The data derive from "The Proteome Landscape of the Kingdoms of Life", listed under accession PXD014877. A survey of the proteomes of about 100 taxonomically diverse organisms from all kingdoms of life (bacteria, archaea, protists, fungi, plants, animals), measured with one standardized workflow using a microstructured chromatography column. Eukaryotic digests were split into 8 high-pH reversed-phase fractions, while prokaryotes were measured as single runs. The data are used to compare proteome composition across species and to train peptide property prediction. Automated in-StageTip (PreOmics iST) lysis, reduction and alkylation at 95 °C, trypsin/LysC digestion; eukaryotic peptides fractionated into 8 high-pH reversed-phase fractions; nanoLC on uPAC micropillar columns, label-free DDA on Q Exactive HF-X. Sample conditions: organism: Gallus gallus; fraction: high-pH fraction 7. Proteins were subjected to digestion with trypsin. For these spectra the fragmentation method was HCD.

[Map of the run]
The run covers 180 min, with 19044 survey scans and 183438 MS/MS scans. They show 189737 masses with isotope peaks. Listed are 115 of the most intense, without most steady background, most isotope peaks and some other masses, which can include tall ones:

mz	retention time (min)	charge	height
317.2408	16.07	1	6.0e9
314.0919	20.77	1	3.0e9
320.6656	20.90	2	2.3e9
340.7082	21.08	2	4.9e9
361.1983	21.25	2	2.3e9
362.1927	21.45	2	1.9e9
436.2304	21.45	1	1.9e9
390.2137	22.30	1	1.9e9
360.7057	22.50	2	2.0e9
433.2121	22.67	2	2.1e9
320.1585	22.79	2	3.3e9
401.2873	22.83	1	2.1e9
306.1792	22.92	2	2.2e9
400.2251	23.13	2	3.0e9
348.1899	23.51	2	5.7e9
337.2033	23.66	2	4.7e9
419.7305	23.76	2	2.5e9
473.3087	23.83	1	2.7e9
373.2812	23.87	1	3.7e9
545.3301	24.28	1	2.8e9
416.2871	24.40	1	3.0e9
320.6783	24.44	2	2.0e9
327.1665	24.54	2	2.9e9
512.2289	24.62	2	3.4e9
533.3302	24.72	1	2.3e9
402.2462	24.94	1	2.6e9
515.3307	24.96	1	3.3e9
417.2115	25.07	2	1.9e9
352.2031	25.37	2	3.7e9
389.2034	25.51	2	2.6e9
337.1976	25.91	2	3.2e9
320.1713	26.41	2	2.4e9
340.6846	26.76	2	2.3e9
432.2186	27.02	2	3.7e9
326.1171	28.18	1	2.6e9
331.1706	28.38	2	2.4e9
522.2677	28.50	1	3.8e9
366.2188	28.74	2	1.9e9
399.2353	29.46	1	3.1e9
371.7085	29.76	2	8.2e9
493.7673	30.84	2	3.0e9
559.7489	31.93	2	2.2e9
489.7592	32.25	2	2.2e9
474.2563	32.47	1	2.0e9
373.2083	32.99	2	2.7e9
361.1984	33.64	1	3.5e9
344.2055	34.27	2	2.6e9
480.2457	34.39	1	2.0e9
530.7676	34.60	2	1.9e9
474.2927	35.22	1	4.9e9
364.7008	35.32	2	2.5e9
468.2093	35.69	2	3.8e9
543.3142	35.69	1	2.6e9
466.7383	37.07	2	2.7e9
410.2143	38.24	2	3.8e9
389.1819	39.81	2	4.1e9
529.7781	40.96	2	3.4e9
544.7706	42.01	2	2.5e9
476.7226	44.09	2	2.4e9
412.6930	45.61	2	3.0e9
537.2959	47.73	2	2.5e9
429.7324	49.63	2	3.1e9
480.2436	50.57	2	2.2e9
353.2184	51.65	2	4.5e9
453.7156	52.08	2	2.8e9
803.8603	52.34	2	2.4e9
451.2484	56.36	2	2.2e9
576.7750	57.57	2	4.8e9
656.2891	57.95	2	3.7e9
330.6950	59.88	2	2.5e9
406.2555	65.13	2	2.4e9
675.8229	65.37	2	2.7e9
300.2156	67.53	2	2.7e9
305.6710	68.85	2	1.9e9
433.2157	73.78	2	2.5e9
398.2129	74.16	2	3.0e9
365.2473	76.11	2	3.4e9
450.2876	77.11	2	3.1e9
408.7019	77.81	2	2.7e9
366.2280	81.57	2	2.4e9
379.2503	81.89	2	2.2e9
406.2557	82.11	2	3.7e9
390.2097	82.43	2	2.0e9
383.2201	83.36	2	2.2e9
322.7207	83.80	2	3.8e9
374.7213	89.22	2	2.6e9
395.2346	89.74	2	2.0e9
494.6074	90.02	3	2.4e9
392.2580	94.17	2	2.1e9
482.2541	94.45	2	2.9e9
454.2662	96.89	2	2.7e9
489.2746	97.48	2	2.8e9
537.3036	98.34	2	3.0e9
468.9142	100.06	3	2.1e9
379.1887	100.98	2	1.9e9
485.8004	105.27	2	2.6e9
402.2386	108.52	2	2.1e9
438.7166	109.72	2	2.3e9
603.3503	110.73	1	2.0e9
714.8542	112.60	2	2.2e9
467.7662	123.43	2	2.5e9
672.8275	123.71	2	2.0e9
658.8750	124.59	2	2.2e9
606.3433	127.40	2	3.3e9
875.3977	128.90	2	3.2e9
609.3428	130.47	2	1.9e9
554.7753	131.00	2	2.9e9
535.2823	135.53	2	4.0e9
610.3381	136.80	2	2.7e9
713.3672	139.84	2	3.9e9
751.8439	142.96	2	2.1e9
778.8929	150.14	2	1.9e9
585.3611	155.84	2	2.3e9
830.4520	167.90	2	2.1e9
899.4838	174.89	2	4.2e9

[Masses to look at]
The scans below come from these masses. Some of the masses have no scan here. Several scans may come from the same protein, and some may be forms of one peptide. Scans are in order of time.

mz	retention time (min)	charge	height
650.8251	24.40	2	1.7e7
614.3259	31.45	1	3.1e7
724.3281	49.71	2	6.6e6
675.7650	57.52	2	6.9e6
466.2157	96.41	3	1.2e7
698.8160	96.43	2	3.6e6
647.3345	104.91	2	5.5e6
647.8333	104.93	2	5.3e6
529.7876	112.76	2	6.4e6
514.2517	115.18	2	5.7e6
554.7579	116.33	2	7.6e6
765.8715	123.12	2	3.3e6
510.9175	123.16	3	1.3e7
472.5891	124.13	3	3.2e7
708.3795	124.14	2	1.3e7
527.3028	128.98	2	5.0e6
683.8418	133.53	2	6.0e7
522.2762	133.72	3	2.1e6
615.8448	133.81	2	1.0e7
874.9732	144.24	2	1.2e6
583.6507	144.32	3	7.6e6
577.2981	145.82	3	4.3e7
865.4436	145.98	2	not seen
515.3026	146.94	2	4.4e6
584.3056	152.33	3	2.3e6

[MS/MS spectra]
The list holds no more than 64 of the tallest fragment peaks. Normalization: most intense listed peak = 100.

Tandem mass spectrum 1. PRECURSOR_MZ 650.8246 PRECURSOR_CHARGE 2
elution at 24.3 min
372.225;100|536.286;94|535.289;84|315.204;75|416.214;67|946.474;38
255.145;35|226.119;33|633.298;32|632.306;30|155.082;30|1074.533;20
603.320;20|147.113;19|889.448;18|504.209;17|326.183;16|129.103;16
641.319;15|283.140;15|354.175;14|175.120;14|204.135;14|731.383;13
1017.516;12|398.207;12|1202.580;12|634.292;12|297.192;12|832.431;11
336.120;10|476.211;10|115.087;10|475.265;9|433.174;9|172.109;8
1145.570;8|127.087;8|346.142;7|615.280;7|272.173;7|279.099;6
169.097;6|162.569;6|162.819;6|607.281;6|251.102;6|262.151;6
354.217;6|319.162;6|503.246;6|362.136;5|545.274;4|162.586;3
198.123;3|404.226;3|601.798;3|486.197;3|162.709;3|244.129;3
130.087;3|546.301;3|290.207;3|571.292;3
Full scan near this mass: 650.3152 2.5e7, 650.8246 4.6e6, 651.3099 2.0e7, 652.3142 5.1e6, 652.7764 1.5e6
Peak assignments:
y1 +R 175.12
y2 +S 262.15
y4 +AA 404.23
y5 +A 475.27
y6 +A 546.30
y7 +G 603.32
y8 +Q 731.38
y9 +T 832.43
y10 +G 889.45
y11 +G 946.47
y12 +A 1017.52
y13 +G 1074.53
y14 +A 1145.57
y15 +G 1202.58
y15²⁺ 601.80
b2 +PG 155.08
b3 +A 226.12
b4 +G 283.14
b5 +A 354.18
a2 127.09
a3 198.12
a4 255.15
a5 326.18
parent-H2O²⁺ 641.32
Putative peptide: PGAGAGGTQGAAAASR with an M+1 precursor, probability 0.90

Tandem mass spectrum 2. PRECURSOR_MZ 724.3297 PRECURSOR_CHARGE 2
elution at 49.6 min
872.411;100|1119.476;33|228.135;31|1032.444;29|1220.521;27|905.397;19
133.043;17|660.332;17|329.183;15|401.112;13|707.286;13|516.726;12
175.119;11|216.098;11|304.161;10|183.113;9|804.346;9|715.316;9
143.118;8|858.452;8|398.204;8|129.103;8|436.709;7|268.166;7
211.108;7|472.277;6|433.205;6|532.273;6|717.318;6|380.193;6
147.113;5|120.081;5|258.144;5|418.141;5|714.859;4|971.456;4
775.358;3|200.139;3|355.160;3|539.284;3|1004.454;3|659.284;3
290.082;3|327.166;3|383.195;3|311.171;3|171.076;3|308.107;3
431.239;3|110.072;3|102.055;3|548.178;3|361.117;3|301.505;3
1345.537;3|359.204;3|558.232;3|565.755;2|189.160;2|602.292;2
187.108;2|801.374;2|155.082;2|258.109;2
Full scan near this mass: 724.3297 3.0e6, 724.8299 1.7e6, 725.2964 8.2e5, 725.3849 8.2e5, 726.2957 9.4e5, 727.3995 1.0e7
Peak assignments:
y1 +R 175.12
y2 +E 304.16
y3 +E 433.21
y4 +V 532.27
y5 +Q 660.33
y6 +D 775.36
y7 +P 872.41
y7²⁺ 436.71
y8 +C(+57.02) 1032.44
y8²⁺ 516.73
y9 +S 1119.48
y10 +T 1220.52
b2 +LN 228.14
b3 +T 329.18
b2-NH3 211.11
b3-H2O 311.17
b4-H2O 398.20
b5-H2O 558.23
a2 200.14
internal NT 216.10
Imm-E 102.06
Imm-C(cam) 133.04
Putative peptide: LNTSC(+57.02)PDQVEER, probability 0.99
Protein: RING-type E3 ubiquitin transferase (BRCA1, Q90Z51)

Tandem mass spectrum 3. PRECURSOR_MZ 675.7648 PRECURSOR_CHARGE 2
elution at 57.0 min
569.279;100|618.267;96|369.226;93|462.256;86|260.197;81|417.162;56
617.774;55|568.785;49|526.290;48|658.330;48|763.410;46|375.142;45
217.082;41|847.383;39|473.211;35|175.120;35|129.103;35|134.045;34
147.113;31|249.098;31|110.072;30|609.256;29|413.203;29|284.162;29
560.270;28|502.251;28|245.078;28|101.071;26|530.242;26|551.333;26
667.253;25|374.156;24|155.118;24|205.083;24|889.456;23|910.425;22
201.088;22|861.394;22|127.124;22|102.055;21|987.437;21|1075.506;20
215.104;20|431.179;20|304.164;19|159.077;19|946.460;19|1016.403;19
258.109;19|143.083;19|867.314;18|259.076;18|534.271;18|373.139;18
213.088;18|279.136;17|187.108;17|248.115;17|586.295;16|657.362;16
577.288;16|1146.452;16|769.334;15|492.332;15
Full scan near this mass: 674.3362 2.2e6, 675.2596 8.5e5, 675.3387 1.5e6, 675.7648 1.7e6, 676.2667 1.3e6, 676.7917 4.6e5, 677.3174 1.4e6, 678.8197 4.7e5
Peak assignments: nothing assigned
Putative peptide: no confident match

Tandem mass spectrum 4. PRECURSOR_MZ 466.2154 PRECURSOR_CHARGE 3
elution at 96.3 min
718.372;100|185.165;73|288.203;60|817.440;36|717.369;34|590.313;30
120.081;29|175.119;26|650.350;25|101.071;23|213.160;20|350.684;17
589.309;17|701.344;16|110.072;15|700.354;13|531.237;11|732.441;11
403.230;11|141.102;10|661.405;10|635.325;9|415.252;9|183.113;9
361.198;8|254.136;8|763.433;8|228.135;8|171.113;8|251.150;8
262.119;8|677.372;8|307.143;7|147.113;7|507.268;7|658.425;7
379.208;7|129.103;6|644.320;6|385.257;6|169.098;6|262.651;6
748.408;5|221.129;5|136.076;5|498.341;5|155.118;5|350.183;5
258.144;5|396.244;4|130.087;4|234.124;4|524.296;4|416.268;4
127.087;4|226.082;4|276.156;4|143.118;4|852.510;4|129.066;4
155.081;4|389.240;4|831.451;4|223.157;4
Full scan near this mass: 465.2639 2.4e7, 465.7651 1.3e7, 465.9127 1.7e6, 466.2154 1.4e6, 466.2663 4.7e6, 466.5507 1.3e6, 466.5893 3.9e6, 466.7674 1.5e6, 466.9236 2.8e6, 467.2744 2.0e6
Peak assignments:
y1 +K 147.11
y2 +C(+57.02) 307.14
y4 +SH 531.24
y5 +L 644.32
y1-H2O 129.10
y1-NH3 130.09
b2-H2O 226.08
Imm-H 110.07
Imm-F 120.08
Putative peptide: ENTFNFLSHC(+57.02)K, probability 0.90
Protein: DNA polymerase kappa (POLK, A0A8V0Y2U3)
Probably co-isolated: TPAYIPIR (2+, m/z 465.78): y1 175.12, y2 288.20, y3 385.26, y4 498.34, y5 661.41, y6 732.44

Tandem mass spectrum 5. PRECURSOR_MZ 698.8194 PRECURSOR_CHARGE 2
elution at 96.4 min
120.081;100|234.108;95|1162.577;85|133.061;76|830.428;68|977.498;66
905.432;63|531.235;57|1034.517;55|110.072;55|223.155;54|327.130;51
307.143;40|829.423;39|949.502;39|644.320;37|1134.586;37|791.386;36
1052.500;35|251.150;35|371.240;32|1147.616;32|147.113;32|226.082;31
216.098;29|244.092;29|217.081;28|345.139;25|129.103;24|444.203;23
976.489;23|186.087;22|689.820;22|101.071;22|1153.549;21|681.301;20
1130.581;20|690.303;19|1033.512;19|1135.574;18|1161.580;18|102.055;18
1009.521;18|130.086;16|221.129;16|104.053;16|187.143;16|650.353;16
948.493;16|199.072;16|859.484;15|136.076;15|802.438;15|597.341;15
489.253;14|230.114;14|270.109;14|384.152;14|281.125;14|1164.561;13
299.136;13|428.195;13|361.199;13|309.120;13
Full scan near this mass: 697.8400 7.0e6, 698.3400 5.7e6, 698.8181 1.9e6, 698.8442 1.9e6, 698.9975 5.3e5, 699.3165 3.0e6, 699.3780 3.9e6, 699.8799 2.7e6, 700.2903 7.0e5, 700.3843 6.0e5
The same neutral mass as scan 4, at another charge and at about the same time. The peaks in common include scan 4's y1, y2, y4 and y5.
Peak assignments:
y1 +K 147.11
y2 +C(+57.02) 307.14
y3 +H 444.20
y4 +S 531.24
y5 +L 644.32
y6 +F 791.39
y7 +N 905.43
y8 +F 1052.50
y9 +T 1153.55
b2 +EN 244.09
b3 +T 345.14
y1-H2O 129.10
y1-NH3 130.09
b2-H2O 226.08
b3-H2O 327.13
a1 102.06
a2 216.10
parent-H2O²⁺ 689.82
parent-NH3²⁺ 690.30
Imm-H 110.07
Imm-F 120.08
Putative peptide: ENTFNFLSHC(+57.02)K, probability 0.99
Protein: DNA polymerase kappa (POLK, A0A8V0Y2U3)

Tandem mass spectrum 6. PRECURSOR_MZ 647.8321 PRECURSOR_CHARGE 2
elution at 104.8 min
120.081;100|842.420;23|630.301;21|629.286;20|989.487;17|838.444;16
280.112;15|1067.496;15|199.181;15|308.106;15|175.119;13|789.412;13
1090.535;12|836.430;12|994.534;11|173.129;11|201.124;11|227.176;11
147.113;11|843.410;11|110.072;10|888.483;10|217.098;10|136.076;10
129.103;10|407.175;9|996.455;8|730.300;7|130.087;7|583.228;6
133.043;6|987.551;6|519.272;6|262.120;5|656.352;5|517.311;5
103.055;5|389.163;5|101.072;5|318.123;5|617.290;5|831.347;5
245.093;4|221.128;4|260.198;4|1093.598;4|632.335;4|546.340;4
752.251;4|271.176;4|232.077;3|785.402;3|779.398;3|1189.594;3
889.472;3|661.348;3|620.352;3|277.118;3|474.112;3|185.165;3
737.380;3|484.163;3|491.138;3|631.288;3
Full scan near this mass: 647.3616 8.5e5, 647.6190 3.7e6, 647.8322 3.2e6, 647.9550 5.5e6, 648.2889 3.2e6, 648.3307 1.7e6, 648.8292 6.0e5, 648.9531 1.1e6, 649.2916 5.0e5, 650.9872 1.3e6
Peak assignments:
y1 +R 175.12
y5 517.31
y6 +D 632.34
y7 +F 779.40
y8 +G 836.43
y9 +C(+57.02) 996.46
y10 +A 1067.50
b2 +IL 227.18
a2 199.18
Imm-F 120.08
Imm-C(cam) 133.04
Putative peptide: ILAC(+57.02)GFDSGVVR with an M+1 precursor, probability 0.90
Protein: WD repeat-containing protein 90 (WDR90, A0A8V0ZCI8)

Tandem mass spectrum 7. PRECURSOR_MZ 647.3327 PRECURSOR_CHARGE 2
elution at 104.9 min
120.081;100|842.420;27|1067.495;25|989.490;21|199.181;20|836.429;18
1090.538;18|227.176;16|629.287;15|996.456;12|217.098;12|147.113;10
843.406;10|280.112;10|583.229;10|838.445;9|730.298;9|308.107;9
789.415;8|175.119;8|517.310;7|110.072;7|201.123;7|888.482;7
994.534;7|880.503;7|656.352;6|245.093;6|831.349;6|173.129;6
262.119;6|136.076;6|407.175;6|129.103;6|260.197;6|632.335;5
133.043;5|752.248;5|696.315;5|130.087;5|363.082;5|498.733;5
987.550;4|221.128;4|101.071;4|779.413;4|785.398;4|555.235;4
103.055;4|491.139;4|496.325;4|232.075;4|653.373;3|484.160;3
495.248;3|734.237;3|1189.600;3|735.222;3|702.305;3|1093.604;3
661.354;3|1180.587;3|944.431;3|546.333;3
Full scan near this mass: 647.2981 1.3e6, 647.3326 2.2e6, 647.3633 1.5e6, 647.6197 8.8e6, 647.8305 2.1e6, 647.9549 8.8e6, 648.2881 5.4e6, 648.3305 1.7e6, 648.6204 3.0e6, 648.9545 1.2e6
Peak assignments:
y1 +R 175.12
y5 517.31
y6 +D 632.34
y7 +F 779.41
y8 +G 836.43
y9 +C(+57.02) 996.46
y9²⁺ 498.73
y10 +A 1067.50
y11 +L 1180.59
b2 +IL 227.18
a2 199.18
Imm-F 120.08
Imm-C(cam) 133.04
Putative peptide: ILAC(+57.02)GFDSGVVR, probability 0.99
Protein: WD repeat-containing protein 90 (WDR90, A0A8V0ZCI8)

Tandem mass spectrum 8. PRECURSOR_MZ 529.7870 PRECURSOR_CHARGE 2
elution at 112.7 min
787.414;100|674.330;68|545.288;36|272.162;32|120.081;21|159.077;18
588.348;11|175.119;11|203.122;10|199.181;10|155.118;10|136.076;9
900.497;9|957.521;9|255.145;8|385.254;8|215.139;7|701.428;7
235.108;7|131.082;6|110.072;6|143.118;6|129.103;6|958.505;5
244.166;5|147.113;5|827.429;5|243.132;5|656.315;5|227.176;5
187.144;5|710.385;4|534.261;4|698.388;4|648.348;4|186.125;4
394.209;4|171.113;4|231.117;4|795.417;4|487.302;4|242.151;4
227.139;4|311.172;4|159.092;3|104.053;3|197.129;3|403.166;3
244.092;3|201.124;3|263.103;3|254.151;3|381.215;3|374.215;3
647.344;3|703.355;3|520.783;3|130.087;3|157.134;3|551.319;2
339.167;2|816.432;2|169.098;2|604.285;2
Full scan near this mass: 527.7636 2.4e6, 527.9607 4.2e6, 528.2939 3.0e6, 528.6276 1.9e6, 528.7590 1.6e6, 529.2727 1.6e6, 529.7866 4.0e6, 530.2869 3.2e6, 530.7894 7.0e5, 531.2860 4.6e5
Peak assignments:
y1 +R 175.12
y3 +LP 385.25
y4 +C(+57.02) 545.29
y6²⁺ +LE 394.21
y7 +I 900.50
y8 +G 957.52
b2 +TG 159.08
b3 +I 272.16
b6 +LEC(+57.02) 674.33
b7 +L 787.41
y2-NH3 255.15
b3-H2O 254.15
b6-H2O 656.32
a2 131.08
a3 244.17
parent-H2O²⁺ 520.78
internal GI-CO 143.12
internal GI 171.11
internal IL-CO 199.18
internal LE-CO 215.14
internal IL 227.18
internal LE 243.13
internal LEC(+57.02) 403.17
Putative peptide: TGILEC(+57.02)LPR, probability 0.99
Protein: VPS35 endosomal protein-sorting factor-like (C16orf62, A0A8V0YX79)

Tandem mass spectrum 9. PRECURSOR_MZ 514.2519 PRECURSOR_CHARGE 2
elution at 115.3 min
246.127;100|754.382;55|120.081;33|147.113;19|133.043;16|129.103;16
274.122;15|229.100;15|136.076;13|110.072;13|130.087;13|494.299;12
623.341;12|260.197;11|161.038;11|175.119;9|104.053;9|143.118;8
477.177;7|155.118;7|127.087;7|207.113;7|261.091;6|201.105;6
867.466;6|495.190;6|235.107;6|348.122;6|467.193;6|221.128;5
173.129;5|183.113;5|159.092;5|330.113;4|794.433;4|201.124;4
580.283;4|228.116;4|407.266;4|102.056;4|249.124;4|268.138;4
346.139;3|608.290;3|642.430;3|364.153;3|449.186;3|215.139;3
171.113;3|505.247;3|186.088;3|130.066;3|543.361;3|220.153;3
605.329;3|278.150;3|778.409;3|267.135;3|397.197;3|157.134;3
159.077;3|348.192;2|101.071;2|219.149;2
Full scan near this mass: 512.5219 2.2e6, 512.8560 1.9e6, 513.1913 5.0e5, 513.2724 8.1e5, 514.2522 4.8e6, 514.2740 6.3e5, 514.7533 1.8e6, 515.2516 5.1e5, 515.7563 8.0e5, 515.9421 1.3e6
Peak assignments:
y1 +K 147.11
y2 +I 260.20
y3 +F 407.27
y4 +S 494.30
y5 +E 623.34
y6 +M 754.38
y7 +I 867.47
b2 +C(+57.02)I 274.12
y1-H2O 129.10
y1-NH3 130.09
y5-H2O 605.33
a1 133.04
a2 246.13
parent-H2O²⁺ 505.25
internal SF-CO 207.11
internal SF 235.11
internal ME 261.09
internal MES-H2O 330.11
internal ESF-H2O 346.14
internal MES 348.12
internal SFI 348.19
internal ESF 364.15
internal MESF 495.19
Imm-E 102.06
Imm-M 104.05
Imm-F 120.08
Putative peptide: C(+57.02)IMESFIK, probability 0.99
Protein: VPS35 endosomal protein-sorting factor-like (C16orf62, A0A8V0YX79)

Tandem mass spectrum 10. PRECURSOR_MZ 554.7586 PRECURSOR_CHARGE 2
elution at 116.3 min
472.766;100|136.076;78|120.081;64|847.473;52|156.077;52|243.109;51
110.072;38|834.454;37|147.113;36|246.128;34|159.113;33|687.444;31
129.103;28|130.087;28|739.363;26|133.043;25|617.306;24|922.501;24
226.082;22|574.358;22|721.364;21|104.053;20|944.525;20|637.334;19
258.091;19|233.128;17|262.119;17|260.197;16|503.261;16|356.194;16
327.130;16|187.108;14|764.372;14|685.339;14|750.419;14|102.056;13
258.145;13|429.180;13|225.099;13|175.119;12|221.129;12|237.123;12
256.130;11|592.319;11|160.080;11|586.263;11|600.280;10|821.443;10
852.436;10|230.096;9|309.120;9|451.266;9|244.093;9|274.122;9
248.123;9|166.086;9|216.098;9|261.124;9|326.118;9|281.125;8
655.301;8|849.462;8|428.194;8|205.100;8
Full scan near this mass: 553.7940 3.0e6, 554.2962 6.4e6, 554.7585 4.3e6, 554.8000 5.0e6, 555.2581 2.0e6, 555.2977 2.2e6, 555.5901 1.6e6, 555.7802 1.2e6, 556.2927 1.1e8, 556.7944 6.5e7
Relative to scan 5, this peptide measures about 288.12 Da lighter. Recurring here: scan 5's b2. Shifted by that mass: scan 5's y3 to 156.08 (y1 here), y4 to 243.11 (y2 here), y5 to 356.19 (y3 here), y6 to 503.26 (y4 here), y7 to 617.31 (y5 here).
Peak assignments:
y1 +H 156.08
y2 +S 243.11
y3 +L 356.19
y4 +F 503.26
y5 +N 617.31
y6 +F 764.37
b2 +EN 244.09
y2-H2O 225.10
y5-NH3 600.28
b2-H2O 226.08
b3-H2O 327.13
a1 102.06
a2 216.10
Imm-H 110.07
Imm-F 120.08
Putative peptide: ENTFNFLSH, probability 0.99
Protein: DNA polymerase kappa (POLK, A0A8V0Y2U3)

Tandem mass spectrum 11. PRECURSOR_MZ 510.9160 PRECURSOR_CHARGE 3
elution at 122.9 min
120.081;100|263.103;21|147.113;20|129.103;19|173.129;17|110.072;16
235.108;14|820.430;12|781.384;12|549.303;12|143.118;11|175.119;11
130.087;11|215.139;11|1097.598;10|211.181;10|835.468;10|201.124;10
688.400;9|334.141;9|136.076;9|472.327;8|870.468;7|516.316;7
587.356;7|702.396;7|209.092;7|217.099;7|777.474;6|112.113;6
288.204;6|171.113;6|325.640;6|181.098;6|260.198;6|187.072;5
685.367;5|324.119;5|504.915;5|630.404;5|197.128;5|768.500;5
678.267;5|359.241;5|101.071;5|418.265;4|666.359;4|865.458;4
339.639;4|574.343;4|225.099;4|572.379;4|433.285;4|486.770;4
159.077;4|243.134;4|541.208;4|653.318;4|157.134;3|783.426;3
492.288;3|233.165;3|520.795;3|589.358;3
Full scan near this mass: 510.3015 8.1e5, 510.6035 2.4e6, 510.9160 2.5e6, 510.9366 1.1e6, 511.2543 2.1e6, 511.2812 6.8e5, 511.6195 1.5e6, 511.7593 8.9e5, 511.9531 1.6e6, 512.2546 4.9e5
Peak assignments:
y1 +R 175.12
y2 +L 288.20
y3 +A 359.24
y4 +L 472.33
y5 +D 587.36
y6 +T 688.40
y7 +F 835.47
y8²⁺ +H 486.77
y11²⁺ +DMS 653.32
b2-NH3 209.09
b3-NH3 324.12
b5-H2O 541.21
b6-H2O 678.27
b6-H2O²⁺ 339.64
a1 101.07
parent-H2O³⁺ 504.92
Imm-H 110.07
Imm-F 120.08
Putative peptide: QPDMSHFTDLALR, probability 0.99
Protein: VPS35 endosomal protein-sorting factor-like (C16orf62, A0A8V0YX79)
Probably co-isolated: FDAVGGLSDHISALK (3+, m/z 510.60): y1 147.11, y2 260.20, b2 263.10, b3 334.14, y4 418.27, y8 870.47, y11 1097.60

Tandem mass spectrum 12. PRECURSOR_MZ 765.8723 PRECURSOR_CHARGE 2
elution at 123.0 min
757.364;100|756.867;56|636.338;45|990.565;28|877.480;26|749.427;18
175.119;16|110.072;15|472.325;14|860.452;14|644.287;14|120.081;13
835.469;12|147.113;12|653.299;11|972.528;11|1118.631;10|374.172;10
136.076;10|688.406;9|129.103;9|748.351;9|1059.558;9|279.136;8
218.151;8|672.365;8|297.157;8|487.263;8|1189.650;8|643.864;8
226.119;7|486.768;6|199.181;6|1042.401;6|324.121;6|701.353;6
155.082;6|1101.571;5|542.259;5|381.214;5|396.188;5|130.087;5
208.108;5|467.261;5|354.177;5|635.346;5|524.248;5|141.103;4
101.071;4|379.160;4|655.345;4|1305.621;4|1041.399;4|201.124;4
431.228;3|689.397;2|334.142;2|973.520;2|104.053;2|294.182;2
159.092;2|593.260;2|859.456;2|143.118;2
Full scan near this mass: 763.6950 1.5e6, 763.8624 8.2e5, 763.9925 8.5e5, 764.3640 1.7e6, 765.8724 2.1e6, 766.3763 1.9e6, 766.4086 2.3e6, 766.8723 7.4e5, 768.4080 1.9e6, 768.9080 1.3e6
The same neutral mass as scan 11, at another charge and at about the same time. The peaks in common include scan 11's y1, y4, y6, y7 and y8²⁺.
Peak assignments:
y1 +R 175.12
y4 +LAL 472.33
y6 +TD 688.41
y7 +F 835.47
y8 +H 972.53
y8²⁺ 486.77
y9 +S 1059.56
y11 +DM 1305.62
b2 +QP 226.12
b2-H2O 208.11
b3-NH3 324.12
b9-NH3 1042.40
a1 101.07
parent-H2O²⁺ 756.87
parent-NH3²⁺ 757.36
Imm-M 104.05
Imm-H 110.07
Imm-F 120.08
Putative peptide: QPDMSHFTDLALR, probability 0.99
Protein: VPS35 endosomal protein-sorting factor-like (C16orf62, A0A8V0YX79)
Probably co-isolated: TSGPAQIQLPSASFK (2+, m/z 766.41): y1 147.11, y2 294.18, y3 381.21, b6 542.26, y6 636.34, b7 655.35, y8 877.48, y9 990.57

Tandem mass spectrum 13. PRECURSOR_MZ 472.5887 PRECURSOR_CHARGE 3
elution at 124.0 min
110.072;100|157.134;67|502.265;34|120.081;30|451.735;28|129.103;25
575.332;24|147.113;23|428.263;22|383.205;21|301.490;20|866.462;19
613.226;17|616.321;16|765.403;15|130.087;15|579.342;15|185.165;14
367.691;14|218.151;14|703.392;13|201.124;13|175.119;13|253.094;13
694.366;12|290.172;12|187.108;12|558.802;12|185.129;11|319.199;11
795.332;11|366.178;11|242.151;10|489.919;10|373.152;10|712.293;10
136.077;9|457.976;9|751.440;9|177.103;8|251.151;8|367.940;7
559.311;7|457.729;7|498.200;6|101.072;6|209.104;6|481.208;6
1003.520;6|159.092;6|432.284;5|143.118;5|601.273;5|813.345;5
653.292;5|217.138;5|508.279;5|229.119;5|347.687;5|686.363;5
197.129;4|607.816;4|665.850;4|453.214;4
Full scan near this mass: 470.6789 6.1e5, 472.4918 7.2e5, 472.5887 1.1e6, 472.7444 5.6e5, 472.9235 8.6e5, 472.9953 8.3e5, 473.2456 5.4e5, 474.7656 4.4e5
Peak assignments:
y1 +K 147.11
y2 +A 218.15
y3 +T 319.20
y4 +L 432.28
y5 +F 579.34
y7 +AT 751.44
y8 +D 866.46
y9 +H 1003.52
y9²⁺ 502.27
y10²⁺ +L 558.80
y11²⁺ +D 616.32
b2 +AI 185.13
y1-H2O 129.10
y1-NH3 130.09
y2-NH3 201.12
y11-NH3²⁺ 607.82
a2 157.13
internal ID 229.12
internal LH 251.15
internal HD 253.09
internal DLH 366.18
internal DLHD 481.21
Imm-H 110.07
Imm-F 120.08
Putative peptide: AIDLHDATFLTAK, probability 0.99
Protein: ADP ribosylation factor like GTPase 14 effector protein (ARL14EP, F1NIP8)

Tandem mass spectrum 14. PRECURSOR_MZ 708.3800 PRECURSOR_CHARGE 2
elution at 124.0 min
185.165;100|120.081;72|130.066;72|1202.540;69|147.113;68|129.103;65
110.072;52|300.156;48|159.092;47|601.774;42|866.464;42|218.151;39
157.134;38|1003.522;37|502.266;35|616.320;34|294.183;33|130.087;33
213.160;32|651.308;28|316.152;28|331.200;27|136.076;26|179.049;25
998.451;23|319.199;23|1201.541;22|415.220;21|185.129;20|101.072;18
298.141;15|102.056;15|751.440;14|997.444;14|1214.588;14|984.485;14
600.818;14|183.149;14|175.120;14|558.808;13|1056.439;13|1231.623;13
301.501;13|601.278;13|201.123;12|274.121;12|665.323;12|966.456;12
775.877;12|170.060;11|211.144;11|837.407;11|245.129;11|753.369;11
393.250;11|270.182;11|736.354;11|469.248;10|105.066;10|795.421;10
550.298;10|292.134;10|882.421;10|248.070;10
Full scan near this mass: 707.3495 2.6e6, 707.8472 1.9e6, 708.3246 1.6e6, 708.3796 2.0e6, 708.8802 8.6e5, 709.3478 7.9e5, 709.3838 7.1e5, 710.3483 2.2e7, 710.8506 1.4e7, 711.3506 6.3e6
Same neutral mass as scan 13, in a different charge state and at about the same time. The peaks in common include scan 13's y2, y3, y7, y8, y9, y9²⁺, y10²⁺ and y11²⁺.
Peak assignments:
y1 +K 147.11
y2 +A 218.15
y3 +T 319.20
y7 751.44
y8 +D 866.46
y9 +H 1003.52
y9²⁺ 502.27
y10²⁺ +L 558.81
y11 +D 1231.62
y11²⁺ 616.32
b2 +AI 185.13
b3 +D 300.16
b5 +LH 550.30
b6 +D 665.32
b8 +AT 837.41
b9 +F 984.49
y1-H2O 129.10
y1-NH3 130.09
y2-NH3 201.12
a2 157.13
Imm-H 110.07
Imm-F 120.08
Putative peptide: AIDLHDATFLTAK, probability 0.99
Protein: ADP ribosylation factor like GTPase 14 effector protein (ARL14EP, F1NIP8)

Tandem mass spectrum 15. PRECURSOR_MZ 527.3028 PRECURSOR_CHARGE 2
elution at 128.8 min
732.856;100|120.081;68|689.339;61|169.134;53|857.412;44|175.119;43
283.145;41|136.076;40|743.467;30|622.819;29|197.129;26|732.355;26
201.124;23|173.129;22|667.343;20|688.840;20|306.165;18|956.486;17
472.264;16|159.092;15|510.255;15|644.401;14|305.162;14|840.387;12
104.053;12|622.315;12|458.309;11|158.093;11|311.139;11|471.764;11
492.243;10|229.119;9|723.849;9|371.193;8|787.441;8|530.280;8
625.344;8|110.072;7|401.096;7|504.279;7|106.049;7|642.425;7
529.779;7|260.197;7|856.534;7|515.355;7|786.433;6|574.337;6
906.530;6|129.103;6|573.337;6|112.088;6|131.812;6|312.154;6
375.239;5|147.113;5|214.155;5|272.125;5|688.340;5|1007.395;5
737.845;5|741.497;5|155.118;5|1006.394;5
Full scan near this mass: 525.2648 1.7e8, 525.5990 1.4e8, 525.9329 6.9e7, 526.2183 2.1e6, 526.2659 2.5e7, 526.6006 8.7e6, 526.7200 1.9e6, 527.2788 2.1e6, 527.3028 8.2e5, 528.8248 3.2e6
Peak assignments:
y1 +K 147.11
y2 +L 260.20
y5 +AAI 515.36
y6 +E 644.40
y7 +V 743.47
y8 +Y 906.53
b2 +FY 311.14
y1-H2O 129.10
a2 283.15
internal EAA 272.13
internal VEAA 371.19
Imm-F 120.08
Imm-Y 136.08
Putative peptide: FYVEAAILK, probability 0.99
Protein: VPS35 endosomal protein-sorting factor-like (C16orf62, A0A8V0YX79)

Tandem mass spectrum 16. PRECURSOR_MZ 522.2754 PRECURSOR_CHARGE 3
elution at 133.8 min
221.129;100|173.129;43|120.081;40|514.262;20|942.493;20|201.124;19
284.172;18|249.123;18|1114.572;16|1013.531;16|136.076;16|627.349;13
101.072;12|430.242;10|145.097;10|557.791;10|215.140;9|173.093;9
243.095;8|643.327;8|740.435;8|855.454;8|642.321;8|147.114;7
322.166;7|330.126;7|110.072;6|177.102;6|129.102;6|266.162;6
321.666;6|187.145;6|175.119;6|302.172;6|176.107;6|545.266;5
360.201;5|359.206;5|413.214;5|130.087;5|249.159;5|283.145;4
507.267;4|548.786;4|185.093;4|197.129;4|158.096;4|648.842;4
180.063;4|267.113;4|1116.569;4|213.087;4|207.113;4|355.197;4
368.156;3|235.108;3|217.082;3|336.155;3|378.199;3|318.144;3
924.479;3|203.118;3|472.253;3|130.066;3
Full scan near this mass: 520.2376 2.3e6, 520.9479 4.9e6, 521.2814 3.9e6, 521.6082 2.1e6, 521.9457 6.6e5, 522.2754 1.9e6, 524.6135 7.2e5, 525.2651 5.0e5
Peak assignments:
y1 +K 147.11
y2 +H 284.17
y3 +E 413.21
y3²⁺ 207.11
y4 +T 514.26
y5 +L 627.35
y6 +L 740.44
y7 +D 855.45
y8 +S 942.49
y9 +A 1013.53
y9²⁺ 507.27
y10 +T 1114.57
y10²⁺ 557.79
b2 +TF 249.12
b3 +S 336.16
y1-H2O 129.10
y1-NH3 130.09
y2-H2O 266.16
y8-H2O 924.48
y10-H2O²⁺ 548.79
y12-H2O²⁺ 648.84
b3-H2O 318.14
a2 221.13
internal TA-CO 145.10
internal TA 173.09
internal SL-CO 173.13
internal LT-CO 187.15
internal LT-H2O 197.13
internal SL 201.12
internal LT 215.14
internal FS 235.11
internal SLT 302.17
internal TEH 368.16
Imm-H 110.07
Imm-F 120.08
Putative peptide: TFSLTASDLLTEHK with an M+2 precursor, probability 0.99
Protein: WD repeat-containing protein 90 (WDR90, A0A8V0ZCI8)

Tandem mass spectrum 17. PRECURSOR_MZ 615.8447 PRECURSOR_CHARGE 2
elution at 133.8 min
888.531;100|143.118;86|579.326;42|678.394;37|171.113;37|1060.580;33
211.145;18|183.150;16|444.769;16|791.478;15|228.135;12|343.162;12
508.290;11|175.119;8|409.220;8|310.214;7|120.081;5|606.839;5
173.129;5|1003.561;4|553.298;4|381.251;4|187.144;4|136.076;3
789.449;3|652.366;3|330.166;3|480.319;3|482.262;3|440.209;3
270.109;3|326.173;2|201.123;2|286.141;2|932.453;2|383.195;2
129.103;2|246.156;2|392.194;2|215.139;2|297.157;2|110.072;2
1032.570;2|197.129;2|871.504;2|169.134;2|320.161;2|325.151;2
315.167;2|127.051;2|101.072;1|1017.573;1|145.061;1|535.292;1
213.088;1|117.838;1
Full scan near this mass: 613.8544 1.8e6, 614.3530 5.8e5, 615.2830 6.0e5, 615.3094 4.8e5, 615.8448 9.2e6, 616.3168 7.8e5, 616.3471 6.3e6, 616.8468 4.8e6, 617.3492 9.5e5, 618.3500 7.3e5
Peak assignments:
y1 +R 175.12
y2 +A 246.16
y3 +Y 409.22
y4 +V 508.29
y5 +A 579.33
y6 +V 678.39
y7 +L 791.48
y8 +P 888.53
y8²⁺ 444.77
y9 +D 1003.56
y10 +G 1060.58
b2 +GI 171.11
b3 +G 228.14
b4 +D 343.16
b6 +PL 553.30
b7 +V 652.37
y3-NH3 392.19
y8-NH3 871.50
b4-H2O 325.15
b6-H2O 535.29
a2 143.12
a4 315.17
parent-H2O²⁺ 606.84
internal PL-CO 183.15
internal PL 211.15
internal DP 213.09
internal GDP 270.11
internal IGD 286.14
internal PLV 310.21
internal DPL 326.17
internal PLVA 381.25
internal IGDP 383.20
internal PLVAV 480.32
Imm-Y 136.08
Putative peptide: GIGDPLVAVYAR, probability 0.99
Protein: VPS35 endosomal protein-sorting factor-like (C16orf62, A0A8V0YX79)

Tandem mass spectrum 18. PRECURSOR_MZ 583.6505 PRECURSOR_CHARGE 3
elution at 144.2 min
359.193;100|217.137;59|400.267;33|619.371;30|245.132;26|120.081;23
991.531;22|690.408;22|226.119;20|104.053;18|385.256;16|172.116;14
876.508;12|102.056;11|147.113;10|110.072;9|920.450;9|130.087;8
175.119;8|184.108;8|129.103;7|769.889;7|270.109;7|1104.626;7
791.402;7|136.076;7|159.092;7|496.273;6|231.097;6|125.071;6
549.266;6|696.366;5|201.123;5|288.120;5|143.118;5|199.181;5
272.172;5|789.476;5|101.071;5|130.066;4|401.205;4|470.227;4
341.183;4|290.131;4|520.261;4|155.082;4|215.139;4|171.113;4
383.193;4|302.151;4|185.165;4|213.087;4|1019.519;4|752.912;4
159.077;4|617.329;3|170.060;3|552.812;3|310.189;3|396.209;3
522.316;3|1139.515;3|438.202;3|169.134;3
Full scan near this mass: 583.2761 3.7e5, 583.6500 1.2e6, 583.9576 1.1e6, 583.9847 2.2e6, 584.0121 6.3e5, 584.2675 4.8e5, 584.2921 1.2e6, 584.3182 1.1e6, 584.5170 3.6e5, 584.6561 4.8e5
Peak assignments:
y1 +R 175.12
y3 +PL 385.26
y4 +H 522.32
y5 +P 619.37
y5²⁺ 310.19
y6 +A 690.41
y7 +V 789.48
y8 +S 876.51
y9 +D 991.53
y9²⁺ 496.27
y10 +I 1104.63
y10²⁺ 552.81
y11²⁺ +E 617.33
y13²⁺ +GT 696.37
y14²⁺ +L 752.91
b2 +ML 245.13
a2 217.14
internal GTE-H2O 270.11
internal GTE 288.12
internal LGTE 401.21
Imm-E 102.06
Imm-M 104.05
Imm-H 110.07
Putative peptide: MLLGTEIDSVAPHPLR, probability 0.99
Protein: DNA polymerase kappa (POLK, A0A8V0Y2U3)

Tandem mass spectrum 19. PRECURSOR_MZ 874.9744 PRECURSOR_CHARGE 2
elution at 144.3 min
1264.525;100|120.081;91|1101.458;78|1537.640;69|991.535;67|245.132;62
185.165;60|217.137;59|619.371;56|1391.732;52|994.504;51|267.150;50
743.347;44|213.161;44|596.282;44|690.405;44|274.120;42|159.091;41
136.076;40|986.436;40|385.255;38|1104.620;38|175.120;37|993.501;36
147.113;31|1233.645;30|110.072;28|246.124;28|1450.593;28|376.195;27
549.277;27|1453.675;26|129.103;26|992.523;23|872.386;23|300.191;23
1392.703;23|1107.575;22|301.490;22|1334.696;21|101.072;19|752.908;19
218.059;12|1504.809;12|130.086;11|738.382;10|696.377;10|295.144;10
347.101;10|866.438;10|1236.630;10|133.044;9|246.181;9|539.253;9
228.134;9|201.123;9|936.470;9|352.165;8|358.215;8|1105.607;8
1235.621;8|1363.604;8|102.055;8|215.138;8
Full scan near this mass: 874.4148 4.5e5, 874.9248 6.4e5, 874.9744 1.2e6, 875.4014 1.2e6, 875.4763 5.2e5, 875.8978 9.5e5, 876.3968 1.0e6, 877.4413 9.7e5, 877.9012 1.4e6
The same neutral mass as scan 18, in a different charge state and at about the same time. The peaks in common include that scan's y1, y3, y5, y6, y9, y10, y13²⁺ and y14²⁺.
Peak assignments:
y1 +R 175.12
y3 +PL 385.26
y5 +PH 619.37
y6 +A 690.41
y9 +DSV 991.54
y10 +I 1104.62
y11 +E 1233.65
y12 +T 1334.70
y13 +G 1391.73
y13²⁺ 696.38
y14 +L 1504.81
y14²⁺ 752.91
b2 +ML 245.13
b3 +L 358.22
a2 217.14
Imm-E 102.06
Imm-H 110.07
Putative peptide: MLLGTEIDSVAPHPLR, probability 0.99
Protein: DNA polymerase kappa (POLK, A0A8V0Y2U3)
Probably co-isolated: LVSWYDNEFGYSNR (2+, m/z 875.40): b2 213.16, b3 300.19, y3 376.20, y4 539.25, y5 596.28, y6 743.35, y7 872.39, y8 986.44, y9 1101.46, y10 1264.53, y12 1537.64

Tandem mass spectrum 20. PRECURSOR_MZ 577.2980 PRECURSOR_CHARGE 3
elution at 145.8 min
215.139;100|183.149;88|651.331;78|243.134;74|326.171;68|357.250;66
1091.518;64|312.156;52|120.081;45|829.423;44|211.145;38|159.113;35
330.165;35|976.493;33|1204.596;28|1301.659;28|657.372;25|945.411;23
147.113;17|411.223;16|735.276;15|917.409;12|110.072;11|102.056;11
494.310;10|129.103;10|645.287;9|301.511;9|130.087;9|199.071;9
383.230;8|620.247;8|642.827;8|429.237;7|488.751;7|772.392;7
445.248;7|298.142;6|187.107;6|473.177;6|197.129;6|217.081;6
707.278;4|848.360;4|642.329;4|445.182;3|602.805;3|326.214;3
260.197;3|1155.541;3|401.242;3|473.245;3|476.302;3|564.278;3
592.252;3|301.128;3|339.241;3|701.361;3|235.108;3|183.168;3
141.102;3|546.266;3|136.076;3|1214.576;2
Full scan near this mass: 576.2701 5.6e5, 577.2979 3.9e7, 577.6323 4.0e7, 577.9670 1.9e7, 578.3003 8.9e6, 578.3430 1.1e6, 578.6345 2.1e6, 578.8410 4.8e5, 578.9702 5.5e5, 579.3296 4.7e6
Peak assignments:
y1 +K 147.11
y2 +L 260.20
y3 +P 357.25
y4 +H 494.31
y5 +Y 657.37
y6 +D 772.39
y7 +G 829.42
y8 +F 976.49
y8²⁺ 488.75
y9 +D 1091.52
y9²⁺ 546.27
y10 +L 1204.60
y10²⁺ 602.81
y11 +P 1301.66
y11²⁺ 651.33
b2 +LE 243.13
b3 +S 330.17
b4 +V 429.24
y1-H2O 129.10
y1-NH3 130.09
y3-H2O 339.24
y4-H2O 476.30
y11-H2O²⁺ 642.33
b3-H2O 312.16
b4-H2O 411.22
a2 215.14
a4 401.24
internal SV-CO 159.11
internal PL-CO 183.15
internal SV 187.11
internal VP 197.13
internal ES-H2O 199.07
internal PL 211.15
internal ES 217.08
internal YH 301.13
internal PLD 326.17
internal GDYH 473.18
internal PLDFGD 645.29
Imm-E 102.06
Imm-H 110.07
Imm-F 120.08
Imm-Y 136.08
Putative peptide: LESVPLDFGDYHPLK, probability 0.99
Protein: VPS35 endosomal protein-sorting factor-like (C16orf62, A0A8V0YX79)

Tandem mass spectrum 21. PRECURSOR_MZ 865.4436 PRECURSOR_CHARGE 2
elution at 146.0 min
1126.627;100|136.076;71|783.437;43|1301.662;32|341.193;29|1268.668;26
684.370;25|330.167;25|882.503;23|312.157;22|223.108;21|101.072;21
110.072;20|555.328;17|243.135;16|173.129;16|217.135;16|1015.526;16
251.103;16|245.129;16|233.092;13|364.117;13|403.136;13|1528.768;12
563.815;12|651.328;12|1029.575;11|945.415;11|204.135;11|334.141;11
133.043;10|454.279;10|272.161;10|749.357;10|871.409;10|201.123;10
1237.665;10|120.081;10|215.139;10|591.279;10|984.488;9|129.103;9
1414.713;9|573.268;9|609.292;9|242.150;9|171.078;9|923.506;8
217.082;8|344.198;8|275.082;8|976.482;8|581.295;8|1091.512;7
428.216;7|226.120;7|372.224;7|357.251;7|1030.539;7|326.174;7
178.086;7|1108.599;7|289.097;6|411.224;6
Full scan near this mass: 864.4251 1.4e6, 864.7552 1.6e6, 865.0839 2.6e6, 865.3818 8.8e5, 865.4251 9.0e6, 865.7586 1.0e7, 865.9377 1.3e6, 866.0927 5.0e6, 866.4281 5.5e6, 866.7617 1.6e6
Same neutral mass as scan 20, at another charge and at about the same time. The peaks in common include scan 20's b2, b3, y3, y8, y9, y11 and y11²⁺.
Peak assignments:
y3 +PLK 357.25
y8 976.48
y9 +D 1091.51
y11 +PL 1301.66
y11²⁺ 651.33
b2 +LE 243.14
b3 +S 330.17
y1-H2O 129.10
b3-H2O 312.16
b4-H2O 411.22
a2 215.14
internal PLD 326.17
Imm-H 110.07
Imm-F 120.08
Imm-Y 136.08
Putative peptide: LESVPLDFGDYHPLK, probability 0.85
Protein: VPS35 endosomal protein-sorting factor-like (C16orf62, A0A8V0YX79)

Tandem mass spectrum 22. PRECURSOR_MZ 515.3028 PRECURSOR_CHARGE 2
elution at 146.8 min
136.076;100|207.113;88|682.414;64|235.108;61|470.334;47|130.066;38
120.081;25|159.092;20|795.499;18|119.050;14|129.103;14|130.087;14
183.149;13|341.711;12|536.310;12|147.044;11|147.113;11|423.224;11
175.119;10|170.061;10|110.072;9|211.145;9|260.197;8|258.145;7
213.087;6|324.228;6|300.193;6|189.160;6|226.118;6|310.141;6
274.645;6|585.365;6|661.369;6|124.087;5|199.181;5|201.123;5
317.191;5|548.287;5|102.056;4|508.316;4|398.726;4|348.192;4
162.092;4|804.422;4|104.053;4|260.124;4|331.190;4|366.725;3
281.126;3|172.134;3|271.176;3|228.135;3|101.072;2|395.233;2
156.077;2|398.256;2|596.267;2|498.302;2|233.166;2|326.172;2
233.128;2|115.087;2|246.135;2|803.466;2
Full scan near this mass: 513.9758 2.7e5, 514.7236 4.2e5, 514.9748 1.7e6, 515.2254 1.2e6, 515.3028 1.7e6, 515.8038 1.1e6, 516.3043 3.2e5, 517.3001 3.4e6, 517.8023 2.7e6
Peak assignments:
y1 +K 147.11
y2 +L 260.20
y4 +PI 470.33
y5 +D 585.37
y6 +P 682.41
y6²⁺ 341.71
y7 +L 795.50
y7²⁺ 398.26
b2 +SF 235.11
b3 +L 348.19
y1-H2O 129.10
y1-NH3 130.09
a2 207.11
internal LP-CO 183.15
internal LP 211.15
internal PD 213.09
internal PDP 310.14
internal PIL 324.23
internal LPD 326.17
internal LPDP 423.22
internal PDPIL 536.31
Imm-F 120.08
Putative peptide: SFLPDPILK, probability 0.90
Protein: WD repeat-containing protein 90 (WDR90, A0A8V0ZCI8)

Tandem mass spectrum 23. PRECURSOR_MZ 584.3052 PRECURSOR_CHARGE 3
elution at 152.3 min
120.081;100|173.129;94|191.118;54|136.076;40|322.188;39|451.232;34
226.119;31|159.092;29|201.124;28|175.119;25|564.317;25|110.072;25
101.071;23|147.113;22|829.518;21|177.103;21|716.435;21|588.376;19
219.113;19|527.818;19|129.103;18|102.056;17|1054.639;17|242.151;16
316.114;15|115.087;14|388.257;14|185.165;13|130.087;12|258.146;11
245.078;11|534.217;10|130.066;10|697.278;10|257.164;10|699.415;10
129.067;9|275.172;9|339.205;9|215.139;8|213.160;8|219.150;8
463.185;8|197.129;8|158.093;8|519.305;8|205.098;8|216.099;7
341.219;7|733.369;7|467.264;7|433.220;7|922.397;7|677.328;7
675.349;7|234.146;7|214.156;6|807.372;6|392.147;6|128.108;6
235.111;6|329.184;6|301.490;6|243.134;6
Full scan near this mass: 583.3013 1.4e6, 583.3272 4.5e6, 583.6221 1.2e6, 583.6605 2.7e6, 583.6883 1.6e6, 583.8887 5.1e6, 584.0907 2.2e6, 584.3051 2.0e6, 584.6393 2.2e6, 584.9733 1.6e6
Peak assignments:
y1 +K 147.11
y2 +Q 275.17
y3 +I 388.26
y5 +SI 588.38
y6 +Q 716.44
y7 +L 829.52
y9 +PQ 1054.64
y9²⁺ 527.82
b2 +AF 219.11
b4 +ED 463.19
b5 +A 534.22
b6 +Y 697.28
b8 +PQ 922.40
y1-H2O 129.10
y1-NH3 130.09
y2-H2O 257.16
y2-NH3 258.15
y9-NH3²⁺ 519.31
a2 191.12
internal EDA 316.11
internal LQS 329.18
internal PQL 339.21
internal FED 392.15
internal PQLQ 467.26
Imm-Q 101.07
Imm-E 102.06
Imm-F 120.08
Imm-Y 136.08
Putative peptide: AFEDAYPQLQSIIQK, probability 0.99
Protein: VPS35 endosomal protein-sorting factor-like (C16orf62, A0A8V0YX79)

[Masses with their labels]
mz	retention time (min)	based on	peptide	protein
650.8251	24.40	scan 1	PGAGAGGTQGAAAASR with an M+1 precursor	-
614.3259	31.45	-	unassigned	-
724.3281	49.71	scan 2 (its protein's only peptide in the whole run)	LNTSC(+57.02)PDQVEER	BRCA1 (rests on one peptide)
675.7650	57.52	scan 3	unassigned	-
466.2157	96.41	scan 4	ENTFNFLSHC(+57.02)K	POLK
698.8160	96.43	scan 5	ENTFNFLSHC(+57.02)K	POLK
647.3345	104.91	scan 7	ILAC(+57.02)GFDSGVVR	WDR90
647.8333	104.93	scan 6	ILAC(+57.02)GFDSGVVR with an M+1 precursor	WDR90
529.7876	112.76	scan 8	TGILEC(+57.02)LPR	C16orf62
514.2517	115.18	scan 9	C(+57.02)IMESFIK	C16orf62
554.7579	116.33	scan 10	ENTFNFLSH	POLK
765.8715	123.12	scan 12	QPDMSHFTDLALR	C16orf62
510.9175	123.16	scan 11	QPDMSHFTDLALR	C16orf62
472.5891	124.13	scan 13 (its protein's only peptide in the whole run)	AIDLHDATFLTAK	ARL14EP (rests on one peptide)
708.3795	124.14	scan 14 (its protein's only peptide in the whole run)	AIDLHDATFLTAK	ARL14EP (rests on one peptide)
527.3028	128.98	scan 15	FYVEAAILK	C16orf62
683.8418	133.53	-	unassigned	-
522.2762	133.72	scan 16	TFSLTASDLLTEHK with an M+2 precursor	WDR90
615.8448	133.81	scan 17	GIGDPLVAVYAR	C16orf62
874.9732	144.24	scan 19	MLLGTEIDSVAPHPLR	POLK
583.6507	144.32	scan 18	MLLGTEIDSVAPHPLR	POLK
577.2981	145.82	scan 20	LESVPLDFGDYHPLK	C16orf62
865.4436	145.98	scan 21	LESVPLDFGDYHPLK	C16orf62
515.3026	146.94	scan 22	SFLPDPILK	WDR90
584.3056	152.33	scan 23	AFEDAYPQLQSIIQK	C16orf62

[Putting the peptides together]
- Scans 4, 5, 10, 18 and 19: 3 peptides of DNA polymerase kappa (POLK, A0A8V0Y2U3). These scans cover residues 550-565 and 724-734 of its 934 residues.
- Scans 6, 7, 16 and 22: 3 peptides of WD repeat-containing protein 90 (WDR90, A0A8V0ZCI8). These scans cover residues 392-400 and 787-812 of its 1841 residues.
- Scans 8, 9, 11, 12, 15, 17, 20, 21 and 23: 7 peptides of VPS35 endosomal protein-sorting factor-like (C16orf62, A0A8V0YX79). These scans cover residues 38-52, 310-318, 326-334, 341-352, 554-568, 604-611 and 960-972 of its 979 residues.